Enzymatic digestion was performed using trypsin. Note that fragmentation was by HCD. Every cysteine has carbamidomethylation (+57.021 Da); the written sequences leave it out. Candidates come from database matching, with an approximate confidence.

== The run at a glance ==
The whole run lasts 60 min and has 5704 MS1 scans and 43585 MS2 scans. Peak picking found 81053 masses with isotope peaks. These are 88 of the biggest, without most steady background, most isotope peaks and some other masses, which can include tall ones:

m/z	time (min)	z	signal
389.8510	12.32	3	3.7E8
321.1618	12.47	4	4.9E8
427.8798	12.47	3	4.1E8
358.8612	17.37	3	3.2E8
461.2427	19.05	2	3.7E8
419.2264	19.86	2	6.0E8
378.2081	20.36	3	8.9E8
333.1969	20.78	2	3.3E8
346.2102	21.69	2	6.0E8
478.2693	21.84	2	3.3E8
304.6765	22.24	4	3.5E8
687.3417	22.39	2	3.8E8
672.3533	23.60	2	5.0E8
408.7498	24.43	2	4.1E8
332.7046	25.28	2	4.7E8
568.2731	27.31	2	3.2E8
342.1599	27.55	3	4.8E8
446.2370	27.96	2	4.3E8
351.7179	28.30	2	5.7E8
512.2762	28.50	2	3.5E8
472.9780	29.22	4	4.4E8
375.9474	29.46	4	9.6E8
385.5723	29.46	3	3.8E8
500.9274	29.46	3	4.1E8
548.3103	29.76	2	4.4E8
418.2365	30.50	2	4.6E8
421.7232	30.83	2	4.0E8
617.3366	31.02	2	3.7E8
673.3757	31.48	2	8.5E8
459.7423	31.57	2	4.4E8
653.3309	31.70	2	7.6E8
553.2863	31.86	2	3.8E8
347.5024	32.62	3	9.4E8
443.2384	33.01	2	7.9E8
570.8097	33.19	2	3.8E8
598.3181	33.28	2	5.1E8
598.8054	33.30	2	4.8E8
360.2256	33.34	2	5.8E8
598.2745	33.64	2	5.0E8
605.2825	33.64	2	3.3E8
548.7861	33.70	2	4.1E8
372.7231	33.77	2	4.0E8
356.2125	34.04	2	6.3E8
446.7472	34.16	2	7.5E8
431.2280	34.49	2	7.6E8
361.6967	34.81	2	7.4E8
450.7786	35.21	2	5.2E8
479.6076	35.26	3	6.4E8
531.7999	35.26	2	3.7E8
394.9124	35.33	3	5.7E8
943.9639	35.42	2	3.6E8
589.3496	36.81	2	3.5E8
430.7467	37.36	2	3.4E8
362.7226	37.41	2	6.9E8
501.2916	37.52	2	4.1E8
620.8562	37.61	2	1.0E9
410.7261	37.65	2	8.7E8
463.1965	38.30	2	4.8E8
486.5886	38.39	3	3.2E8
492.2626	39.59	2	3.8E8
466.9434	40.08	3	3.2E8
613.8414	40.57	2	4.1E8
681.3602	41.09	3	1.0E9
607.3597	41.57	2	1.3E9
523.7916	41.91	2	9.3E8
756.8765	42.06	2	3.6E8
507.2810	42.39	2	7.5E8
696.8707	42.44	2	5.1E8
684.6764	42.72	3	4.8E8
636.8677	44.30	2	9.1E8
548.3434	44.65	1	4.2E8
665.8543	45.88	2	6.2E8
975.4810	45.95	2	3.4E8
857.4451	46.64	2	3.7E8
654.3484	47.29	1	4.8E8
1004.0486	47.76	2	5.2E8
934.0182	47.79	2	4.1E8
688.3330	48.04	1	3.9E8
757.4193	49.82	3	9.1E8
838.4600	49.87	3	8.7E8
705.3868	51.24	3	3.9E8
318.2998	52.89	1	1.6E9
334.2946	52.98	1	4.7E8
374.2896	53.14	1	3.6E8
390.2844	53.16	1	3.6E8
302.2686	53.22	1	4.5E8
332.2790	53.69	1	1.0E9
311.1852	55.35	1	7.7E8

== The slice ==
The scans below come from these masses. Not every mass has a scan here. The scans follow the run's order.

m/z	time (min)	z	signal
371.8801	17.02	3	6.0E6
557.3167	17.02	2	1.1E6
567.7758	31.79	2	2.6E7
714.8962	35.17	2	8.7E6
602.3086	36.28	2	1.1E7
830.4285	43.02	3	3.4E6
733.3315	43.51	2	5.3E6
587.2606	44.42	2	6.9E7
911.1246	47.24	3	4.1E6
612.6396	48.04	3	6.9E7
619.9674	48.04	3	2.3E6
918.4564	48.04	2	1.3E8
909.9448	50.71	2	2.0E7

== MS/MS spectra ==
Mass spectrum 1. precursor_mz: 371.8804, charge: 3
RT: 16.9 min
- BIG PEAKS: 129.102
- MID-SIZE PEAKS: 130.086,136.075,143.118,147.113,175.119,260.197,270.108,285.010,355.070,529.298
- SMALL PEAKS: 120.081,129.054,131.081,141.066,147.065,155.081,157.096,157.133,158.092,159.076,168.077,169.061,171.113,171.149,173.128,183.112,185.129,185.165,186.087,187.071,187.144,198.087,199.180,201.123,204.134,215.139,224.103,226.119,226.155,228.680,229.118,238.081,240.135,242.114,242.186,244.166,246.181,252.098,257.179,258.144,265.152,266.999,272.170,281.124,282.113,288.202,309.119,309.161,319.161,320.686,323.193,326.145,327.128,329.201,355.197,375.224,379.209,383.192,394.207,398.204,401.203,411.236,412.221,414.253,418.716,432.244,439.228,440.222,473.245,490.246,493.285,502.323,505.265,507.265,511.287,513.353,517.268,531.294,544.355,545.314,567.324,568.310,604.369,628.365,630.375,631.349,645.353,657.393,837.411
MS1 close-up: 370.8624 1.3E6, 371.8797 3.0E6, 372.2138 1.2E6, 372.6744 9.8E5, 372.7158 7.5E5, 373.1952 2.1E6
ID: QGTGIKPGDLK [very strong, 99%]
Peaks accounted for: y1-H2O (129.10); y1-NH3 (130.09); y1 (147.11); a2 (158.09); b2-H2O (168.08); b2-NH3 (169.06); b2 (186.09); y2-H2O (242.19); y2 (260.20); y5++ (265.15); b3-NH3 (270.11); y6-NH3++ (320.69); b4-H2O (326.15); b4-NH3 (327.13); y6++ (329.20); y3 (375.22); int. PGDL (383.19); int. KPGD (398.20); y8++ (414.25); b9-H2O++ (418.72); y4 (432.24); b5-H2O (439.23); y10++ (493.29); y5-H2O (511.29); y5 (529.30); b6-H2O (567.32); b6-NH3 (568.31); y6 (657.39); b9-NH3 (837.41)

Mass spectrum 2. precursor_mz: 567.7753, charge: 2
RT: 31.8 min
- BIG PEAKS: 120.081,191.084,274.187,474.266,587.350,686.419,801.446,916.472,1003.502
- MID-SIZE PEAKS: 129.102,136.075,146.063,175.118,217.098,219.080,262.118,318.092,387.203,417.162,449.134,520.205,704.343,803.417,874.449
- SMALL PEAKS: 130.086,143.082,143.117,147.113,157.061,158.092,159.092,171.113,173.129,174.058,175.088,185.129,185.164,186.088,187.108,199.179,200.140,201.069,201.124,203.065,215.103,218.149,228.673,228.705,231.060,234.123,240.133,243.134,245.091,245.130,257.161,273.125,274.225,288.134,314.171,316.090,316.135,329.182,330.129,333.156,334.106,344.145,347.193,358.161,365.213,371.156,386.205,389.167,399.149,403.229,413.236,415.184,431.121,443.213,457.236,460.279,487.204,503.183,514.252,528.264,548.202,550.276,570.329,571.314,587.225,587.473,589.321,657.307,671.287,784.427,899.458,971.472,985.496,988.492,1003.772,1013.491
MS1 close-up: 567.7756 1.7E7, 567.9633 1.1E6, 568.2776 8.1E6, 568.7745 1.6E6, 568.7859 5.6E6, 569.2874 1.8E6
ID: MSDDVIAEVR [very strong, 99%]
Peaks accounted for: y1-NH3 (158.09); y1 (175.12); int. IA (185.13); int. DV-CO (187.11); a2 (191.08); b2-H2O (201.07); int. SD (203.07); int. DV (215.10); b2 (219.08); int. DD (231.06); y2-NH3 (257.16); y2 (274.19); int. IAE (314.17); int. SDD (318.09); int. DDV (330.13); b3 (334.11); y3-NH3 (386.21); y3 (403.23); int. VIAE (413.24); int. SDDV (417.16); b4-H2O (431.12); int. DDVI (443.21); b4 (449.13); y4-NH3 (457.24); y4 (474.27); a5 (520.21); b5 (548.20); y5-NH3 (570.33); y5 (587.35); y6 (686.42); y7 (801.45); y8 (916.47); y9-H2O (985.50); y9 (1003.50)

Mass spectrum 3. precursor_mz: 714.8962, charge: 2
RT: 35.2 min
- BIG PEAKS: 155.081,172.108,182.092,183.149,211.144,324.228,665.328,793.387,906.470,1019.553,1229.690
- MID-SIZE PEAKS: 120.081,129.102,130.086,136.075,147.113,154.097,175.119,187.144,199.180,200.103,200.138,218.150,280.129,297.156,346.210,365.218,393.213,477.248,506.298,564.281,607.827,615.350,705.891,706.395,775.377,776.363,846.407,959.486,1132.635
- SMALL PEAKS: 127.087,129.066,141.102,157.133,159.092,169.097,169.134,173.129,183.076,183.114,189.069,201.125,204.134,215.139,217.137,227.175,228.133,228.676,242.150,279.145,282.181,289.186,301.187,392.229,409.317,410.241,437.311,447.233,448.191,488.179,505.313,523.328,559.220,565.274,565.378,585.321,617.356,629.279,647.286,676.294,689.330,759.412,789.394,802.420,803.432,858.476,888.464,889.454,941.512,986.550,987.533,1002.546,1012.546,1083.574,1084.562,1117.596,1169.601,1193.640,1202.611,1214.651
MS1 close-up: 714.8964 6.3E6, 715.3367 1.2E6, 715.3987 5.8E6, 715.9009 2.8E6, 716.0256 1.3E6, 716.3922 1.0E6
ID: QAPILIQTSMGAAK [very strong, 99%]
Peaks accounted for: int. GA (129.07); y1-H2O (129.10); y1-NH3 (130.09); int. AP-CO (141.10); y1 (147.11); int. AP (169.10); a2 (172.11); b2-H2O (182.09); b2-NH3 (183.08); int. PI-CO (183.15); int. MG (189.07); int. IL-CO (199.18); b2 (200.10); y2-H2O (200.14); y2-NH3 (201.13); int. PI (211.14); y2 (218.15); int. IL (227.18); int. IQ (242.15); b3-H2O (279.15); b3-NH3 (280.13); int. API (282.18); y3 (289.19); b3 (297.16); int. PIL (324.23); y4 (346.21); b4-H2O (392.23); b4-NH3 (393.21); b4 (410.24); int. PILI (437.31); y5 (477.25); b5-H2O (505.31); b5-NH3 (506.30); b5 (523.33); y6 (564.28); y12++ (615.35); y7 (665.33); precursor-H2O++ (705.89); precursor-H2O++ isotope (706.40); y8-H2O (775.38); y8-NH3 (776.36); y8 (793.39); y9-H2O (888.46); y9 (906.47); y10 (1019.55); y11 (1132.64); b12-H2O (1193.64); y12 (1229.69)

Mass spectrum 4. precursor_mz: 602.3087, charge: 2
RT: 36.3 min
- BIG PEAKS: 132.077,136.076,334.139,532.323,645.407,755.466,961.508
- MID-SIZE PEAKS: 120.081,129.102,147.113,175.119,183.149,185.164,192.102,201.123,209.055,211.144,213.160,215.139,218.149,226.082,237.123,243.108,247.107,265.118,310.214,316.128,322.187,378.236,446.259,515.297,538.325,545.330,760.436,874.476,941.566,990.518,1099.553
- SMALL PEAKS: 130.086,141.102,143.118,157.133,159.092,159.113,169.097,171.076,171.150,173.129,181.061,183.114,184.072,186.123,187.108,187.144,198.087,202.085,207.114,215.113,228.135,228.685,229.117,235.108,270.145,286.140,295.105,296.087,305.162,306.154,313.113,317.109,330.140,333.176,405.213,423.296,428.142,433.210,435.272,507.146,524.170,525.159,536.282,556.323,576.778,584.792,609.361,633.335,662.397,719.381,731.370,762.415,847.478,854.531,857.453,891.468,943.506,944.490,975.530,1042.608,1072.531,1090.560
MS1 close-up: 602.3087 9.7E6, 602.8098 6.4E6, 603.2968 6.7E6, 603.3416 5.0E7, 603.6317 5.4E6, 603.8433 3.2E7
ID: NQSNDLPIFR [very strong, 99%]
Peaks accounted for: F immonium (120.08); y1 (175.12); a2 (215.11); b2-NH3 (226.08); b2 (243.11); y2-NH3 (305.16); b3-NH3 (313.11); int. SND (317.11); y2 (322.19); b3 (330.14); y3 (435.27); y4-NH3 (515.30); y4 (532.32); y9-H2O++ (536.28); y5 (645.41); y6 (760.44); y7-NH3 (857.45); y7 (874.48); y8-H2O (943.51); y8-NH3 (944.49); y8 (961.51); y9-NH3 (1072.53)

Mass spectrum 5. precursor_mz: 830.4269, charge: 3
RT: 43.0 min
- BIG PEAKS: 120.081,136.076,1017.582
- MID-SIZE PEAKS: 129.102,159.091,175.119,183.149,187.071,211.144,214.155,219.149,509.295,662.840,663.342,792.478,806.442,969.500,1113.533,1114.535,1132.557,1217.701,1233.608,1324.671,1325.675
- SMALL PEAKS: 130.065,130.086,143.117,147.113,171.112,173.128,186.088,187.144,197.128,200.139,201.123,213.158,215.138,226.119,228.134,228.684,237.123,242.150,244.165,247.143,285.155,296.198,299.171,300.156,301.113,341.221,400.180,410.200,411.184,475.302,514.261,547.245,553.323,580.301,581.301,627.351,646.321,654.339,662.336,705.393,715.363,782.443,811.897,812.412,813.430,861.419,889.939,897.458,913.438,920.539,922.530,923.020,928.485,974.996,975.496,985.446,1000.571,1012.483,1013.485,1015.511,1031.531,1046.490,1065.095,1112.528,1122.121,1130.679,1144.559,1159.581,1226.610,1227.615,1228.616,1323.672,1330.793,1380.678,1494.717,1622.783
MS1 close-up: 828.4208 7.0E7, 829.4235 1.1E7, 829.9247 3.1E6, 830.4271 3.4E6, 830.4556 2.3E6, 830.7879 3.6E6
ID: QLGELGLGVGANFTYYTTEATKR [very strong, 99%]
Peaks accounted for: F immonium (120.08); Y immonium (136.08); y1 (175.12); a2 (214.16); int. GLG (228.13); b2 (242.15); int. GVGA (285.16); b3 (299.17); int. LGE (300.16); int. LGLG (341.22); b4-H2O (410.20); b4-NH3 (411.18); y4 (475.30); b6-H2O (580.30); b6-NH3 (581.30); y6 (705.39); y7 (806.44); y14++ (811.90); y15++ (861.42); y16++ (889.94); y8 (969.50); y18++ (975.00); y18++ isotope (975.50); y19++ (1031.53); y9-H2O (1114.54); y9 (1132.56); y10 (1233.61); y11 (1380.68); y12 (1494.72); y14 (1622.78)

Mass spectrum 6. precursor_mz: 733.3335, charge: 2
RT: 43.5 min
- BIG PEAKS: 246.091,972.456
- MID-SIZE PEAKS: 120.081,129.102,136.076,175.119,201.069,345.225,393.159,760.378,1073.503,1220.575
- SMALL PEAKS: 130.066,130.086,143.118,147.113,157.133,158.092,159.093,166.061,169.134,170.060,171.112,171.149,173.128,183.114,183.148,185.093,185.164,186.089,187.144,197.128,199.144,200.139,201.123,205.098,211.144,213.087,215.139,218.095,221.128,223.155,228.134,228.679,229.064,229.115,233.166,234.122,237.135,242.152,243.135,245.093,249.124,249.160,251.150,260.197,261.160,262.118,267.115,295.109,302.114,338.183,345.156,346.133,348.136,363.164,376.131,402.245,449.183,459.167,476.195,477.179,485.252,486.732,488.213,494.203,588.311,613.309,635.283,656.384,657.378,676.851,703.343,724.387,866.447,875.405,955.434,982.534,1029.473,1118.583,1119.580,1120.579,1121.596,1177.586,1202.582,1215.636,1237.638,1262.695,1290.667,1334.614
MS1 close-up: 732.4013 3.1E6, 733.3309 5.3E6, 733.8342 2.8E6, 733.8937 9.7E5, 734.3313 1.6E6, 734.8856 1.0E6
ID: MNFTPDFQFYR [very strong, 99%]
Peaks accounted for: F immonium (120.08); Y immonium (136.08); y1-NH3 (158.09); y1 (175.12); int. PD-CO (185.09); int. PD (213.09); a2 (218.10); int. FT-CO (221.13); b2-NH3 (229.06); int. NF-CO (234.12); b2 (246.09); int. FT (249.12); int. NF (262.12); y2 (338.18); int. NFT-H2O (345.16); int. NFT (363.16); b3-NH3 (376.13); b3 (393.16); b4-H2O (476.20); b4-NH3 (477.18); y3 (485.25); y7++ (486.73); int. PDFQ (488.21); b4 (494.20); y4 (613.31); int. PDFQF (635.28); y5 (760.38); y6 (875.41); y7-NH3 (955.43); y7 (972.46); y8 (1073.50); y9 (1220.58); y10 (1334.61)

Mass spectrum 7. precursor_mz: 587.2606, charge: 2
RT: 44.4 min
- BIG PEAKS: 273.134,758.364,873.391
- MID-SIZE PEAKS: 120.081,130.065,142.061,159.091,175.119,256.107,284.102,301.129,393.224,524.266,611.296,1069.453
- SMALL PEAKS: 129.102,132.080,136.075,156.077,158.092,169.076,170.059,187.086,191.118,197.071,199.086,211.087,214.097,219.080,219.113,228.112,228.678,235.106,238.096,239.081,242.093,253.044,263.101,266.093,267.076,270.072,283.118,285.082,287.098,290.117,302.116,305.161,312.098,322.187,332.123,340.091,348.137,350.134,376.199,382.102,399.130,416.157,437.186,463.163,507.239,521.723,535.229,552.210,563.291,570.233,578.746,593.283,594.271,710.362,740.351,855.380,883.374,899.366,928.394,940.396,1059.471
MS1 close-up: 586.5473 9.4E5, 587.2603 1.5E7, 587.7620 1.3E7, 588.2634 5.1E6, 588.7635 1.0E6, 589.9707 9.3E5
ID: NWDFSMAFR [very strong, 99%]
Peaks accounted for: F immonium (120.08); y1-NH3 (158.09); W immonium (159.09); y1 (175.12); int. AF-CO (191.12); int. SM (219.08); int. AF (219.11); int. FS (235.11); int. DF (263.10); a2 (273.13); b2-H2O (283.12); b2-NH3 (284.10); int. SMA (290.12); b2 (301.13); y2-NH3 (305.16); y2 (322.19); int. DFS-H2O (332.12); int. DFS (350.13); y3-NH3 (376.20); y3 (393.22); b3-NH3 (399.13); b3 (416.16); int. FSMA (437.19); y4-NH3 (507.24); y8-NH3++ (521.72); y4 (524.27); precursor-NH3++ (578.75); y5-H2O (593.28); y5-NH3 (594.27); y5 (611.30); y6-H2O (740.35); y6 (758.36); y7-H2O (855.38); y7 (873.39); y8 (1059.47)

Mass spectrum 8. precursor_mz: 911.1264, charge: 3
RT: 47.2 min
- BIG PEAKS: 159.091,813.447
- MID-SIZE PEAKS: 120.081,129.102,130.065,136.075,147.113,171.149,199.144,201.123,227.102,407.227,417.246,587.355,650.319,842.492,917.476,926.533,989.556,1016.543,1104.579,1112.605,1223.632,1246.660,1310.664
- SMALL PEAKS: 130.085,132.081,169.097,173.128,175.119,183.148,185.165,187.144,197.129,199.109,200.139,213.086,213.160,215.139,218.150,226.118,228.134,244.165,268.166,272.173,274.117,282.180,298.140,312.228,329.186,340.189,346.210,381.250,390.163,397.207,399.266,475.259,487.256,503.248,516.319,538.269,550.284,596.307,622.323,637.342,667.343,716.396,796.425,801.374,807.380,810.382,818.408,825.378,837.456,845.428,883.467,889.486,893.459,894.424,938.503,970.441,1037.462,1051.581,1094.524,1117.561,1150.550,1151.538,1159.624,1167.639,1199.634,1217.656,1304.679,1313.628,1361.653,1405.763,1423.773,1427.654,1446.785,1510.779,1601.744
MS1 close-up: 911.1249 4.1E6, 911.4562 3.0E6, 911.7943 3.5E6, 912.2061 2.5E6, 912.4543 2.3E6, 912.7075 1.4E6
ID: YPEIFPAVVTEDGNSWLPEAVAQAK [very strong, 99%]
Peaks accounted for: F immonium (120.08); y1-H2O (129.10); y1-NH3 (130.09); Y immonium (136.08); y1 (147.11); W immonium (159.09); int. PA (169.10); int. PE-CO (199.11); y2-H2O (200.14); y2-NH3 (201.12); y2 (218.15); int. PE (227.10); int. PAV (268.17); int. SW (274.12); int. PEA (298.14); y3-NH3 (329.19); int. PEI (340.19); y3 (346.21); b3 (390.16); int. PEAV (397.21); y8++ (407.23); y4 (417.25); int. PEIF (487.26); b4 (503.25); y5 (516.32); y6 (587.36); int. PEAVAQ (596.31); a5 (622.32); b5 (650.32); y7 (716.40); y8-NH3 (796.43); y8 (813.45); b7 (818.41); a8 (889.49); b8 (917.48); y9 (926.53); b9 (1016.54); y10 (1112.61); y11 (1199.63); b12 (1361.65); b15-H2O (1601.74)
Probably co-isolated: VVISLSGDLTSLVFM(ox)PK [z=2] - b2 (199.14); y2 (244.17); b3 (312.23); y4 (538.27); y5 (637.34); y7 (837.46); y8 (938.50); y9 (1051.58); y11 (1223.63); y12 (1310.66); y14 (1510.78)

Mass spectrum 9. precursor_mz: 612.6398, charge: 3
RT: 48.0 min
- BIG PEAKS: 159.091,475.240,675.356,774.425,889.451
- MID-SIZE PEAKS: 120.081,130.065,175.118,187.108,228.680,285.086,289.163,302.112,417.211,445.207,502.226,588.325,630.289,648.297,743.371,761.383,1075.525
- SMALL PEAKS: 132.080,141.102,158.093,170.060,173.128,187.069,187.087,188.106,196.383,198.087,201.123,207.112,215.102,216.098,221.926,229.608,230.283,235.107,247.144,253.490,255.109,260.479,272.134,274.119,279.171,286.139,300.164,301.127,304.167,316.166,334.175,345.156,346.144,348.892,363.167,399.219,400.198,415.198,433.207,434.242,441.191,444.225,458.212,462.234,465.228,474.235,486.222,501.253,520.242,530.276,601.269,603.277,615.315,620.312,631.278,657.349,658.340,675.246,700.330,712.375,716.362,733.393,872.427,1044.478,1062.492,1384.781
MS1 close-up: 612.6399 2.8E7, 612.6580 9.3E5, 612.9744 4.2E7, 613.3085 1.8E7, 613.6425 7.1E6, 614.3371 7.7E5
ID: QSFVGEIWDVSLWNR [very strong, 99%]
Peaks accounted for: F immonium (120.08); y1-NH3 (158.09); W immonium (159.09); int. SL-CO (173.13); y1 (175.12); int. VS (187.11); b2-H2O (198.09); int. SL (201.12); int. SF-CO (207.11); int. DV (215.10); b2 (216.10); y3-NH3++ (229.61); int. SF (235.11); int. FV (247.14); y2-NH3 (272.13); int. WD-CO (274.12); int. VGE (286.14); y2 (289.16); int. WN (301.13); int. WD (302.11); int. FVG (304.17); int. SFV-H2O (316.17); int. SFV (334.18); b3-H2O (345.16); b3 (363.17); int. IWD (415.20); int. FVGE (433.21); a4 (434.24); b4-H2O (444.23); b4-NH3 (445.21); y3-NH3 (458.21); b4 (462.23); y3 (475.24); b5-NH3 (502.23); y4 (588.33); b6-H2O (630.29); b6-NH3 (631.28); b6 (648.30); y5-H2O (657.35); y5 (675.36); a7 (733.39); b7-H2O (743.37); b7 (761.38); y6 (774.43); y7-NH3 (872.43); y7 (889.45); b9-H2O (1044.48); b9 (1062.49); y8 (1075.53)

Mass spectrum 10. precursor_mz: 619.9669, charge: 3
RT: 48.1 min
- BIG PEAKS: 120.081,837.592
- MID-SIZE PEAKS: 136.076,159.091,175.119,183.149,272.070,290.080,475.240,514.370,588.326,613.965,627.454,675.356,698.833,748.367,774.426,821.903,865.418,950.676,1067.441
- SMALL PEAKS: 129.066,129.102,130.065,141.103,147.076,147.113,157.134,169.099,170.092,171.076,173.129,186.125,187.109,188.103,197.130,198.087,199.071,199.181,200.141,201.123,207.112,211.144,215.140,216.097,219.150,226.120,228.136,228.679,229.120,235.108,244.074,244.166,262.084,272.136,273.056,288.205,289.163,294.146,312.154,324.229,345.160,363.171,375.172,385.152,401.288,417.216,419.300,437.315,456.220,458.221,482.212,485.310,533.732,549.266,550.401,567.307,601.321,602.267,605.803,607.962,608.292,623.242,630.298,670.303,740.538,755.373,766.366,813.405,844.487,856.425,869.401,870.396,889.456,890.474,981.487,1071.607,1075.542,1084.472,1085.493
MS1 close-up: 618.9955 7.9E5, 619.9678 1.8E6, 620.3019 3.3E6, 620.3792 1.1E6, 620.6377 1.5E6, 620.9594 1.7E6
Against scan 9, the neutral mass is about 21.98 Da heavier. The peaks in common include that scan's b2, y1, y2, y3, y4, y5 and y6. Shifted by that mass: that scan's b9 to 1084.47.
ID: QSFVGEIWDVSLWNR and a sodium ion in place of a proton (+21.982 Da), position not fixed by the fragments [strong, 90%]
Peaks accounted for: F immonium (120.08); W immonium (159.09); int. VS-H2O (169.10); int. SL-CO (173.13); y1 (175.12); int. VS (187.11); a2 (188.10); b2-H2O (198.09); b2-NH3 (199.07); int. SL (201.12); int. SF-CO (207.11); b2 (216.10); int. SF (235.11); y2-NH3 (272.14); y2 (289.16); b3-H2O (345.16); y7++ (456.22); y3 (475.24); y8++ (549.27); y4 (588.33); y9++ (605.80); precursor-H2O+++ (613.97); y5 (675.36); y11++ (698.83); y12++ (748.37); y6 (774.43); y13++ (821.90); y14++ (865.42); b9-NH3 (1067.44); b9 (1084.47)

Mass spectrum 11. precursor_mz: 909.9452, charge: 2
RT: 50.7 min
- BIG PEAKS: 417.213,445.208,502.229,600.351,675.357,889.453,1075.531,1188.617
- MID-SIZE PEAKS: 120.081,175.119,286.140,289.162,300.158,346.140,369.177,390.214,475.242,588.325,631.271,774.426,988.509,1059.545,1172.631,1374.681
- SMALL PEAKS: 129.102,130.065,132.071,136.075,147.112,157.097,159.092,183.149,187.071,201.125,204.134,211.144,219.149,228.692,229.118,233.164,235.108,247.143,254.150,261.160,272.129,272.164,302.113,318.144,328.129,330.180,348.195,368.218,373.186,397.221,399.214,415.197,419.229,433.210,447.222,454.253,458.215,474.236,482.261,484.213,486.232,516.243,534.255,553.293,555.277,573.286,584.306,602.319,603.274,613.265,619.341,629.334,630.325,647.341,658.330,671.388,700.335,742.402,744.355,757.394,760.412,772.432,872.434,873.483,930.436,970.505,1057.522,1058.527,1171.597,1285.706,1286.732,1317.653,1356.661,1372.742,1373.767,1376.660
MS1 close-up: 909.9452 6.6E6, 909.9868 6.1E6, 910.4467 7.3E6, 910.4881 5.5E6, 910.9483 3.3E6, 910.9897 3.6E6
Against scan 9, the neutral mass is about 17.02 Da lighter. Recurring here: that scan's y1, y2, y3, y4, y5, y6, y7 and y8. Shifted by that mass: that scan's b3 to 346.14, b4 to 445.21, b6 to 631.27, b7 to 744.36.
ID: (pyro)-QSFVGEIWDVSLWNR [very strong, 99%]
Peaks accounted for: F immonium (120.08); int. VG-CO (129.10); int. VG (157.10); W immonium (159.09); y1 (175.12); int. GE (187.07); int. SL (201.13); int. FV-CO (219.15); int. SF (235.11); int. FV (247.14); int. VGE (286.14); y2 (289.16); int. GEI (300.16); int. WD (302.11); a3 (318.14); b3-H2O (328.13); b3 (346.14); int. IWD (415.20); a4 (417.21); int. FVGE (433.21); b4 (445.21); y3-NH3 (458.22); a5 (474.24); y3 (475.24); int. GEIW (486.23); b5 (502.23); y4 (588.33); a6 (603.27); b6-H2O (613.27); b6 (631.27); y5-NH3 (658.33); y5 (675.36); b7 (744.36); y6-NH3 (757.39); y6 (774.43); y7-NH3 (872.43); y7 (889.45); b8 (930.44); y8-H2O (1057.52); y8 (1075.53); y9-NH3 (1171.60); y9 (1188.62); y10 (1317.65); y11-H2O (1356.66); y11 (1374.68)

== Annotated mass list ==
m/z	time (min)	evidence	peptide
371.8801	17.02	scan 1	QGTGIKPGDLK
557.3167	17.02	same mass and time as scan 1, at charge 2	QGTGIKPGDLK
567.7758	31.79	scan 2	MSDDVIAEVR
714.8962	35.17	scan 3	QAPILIQTSMGAAK
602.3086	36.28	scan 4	NQSNDLPIFR
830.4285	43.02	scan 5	QLGELGLGVGANFTYYTTEATKR
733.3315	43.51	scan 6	MNFTPDFQFYR
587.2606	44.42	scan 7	NWDFSMAFR
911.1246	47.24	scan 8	YPEIFPAVVTEDGNSWLPEAVAQAK
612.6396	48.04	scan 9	QSFVGEIWDVSLWNR
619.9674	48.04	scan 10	QSFVGEIWDVSLWNR, carrying a sodium ion in place of a proton (+21.982 Da) at an undetermined site
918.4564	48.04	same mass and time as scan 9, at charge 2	QSFVGEIWDVSLWNR
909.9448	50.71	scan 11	(pyro)-QSFVGEIWDVSLWNR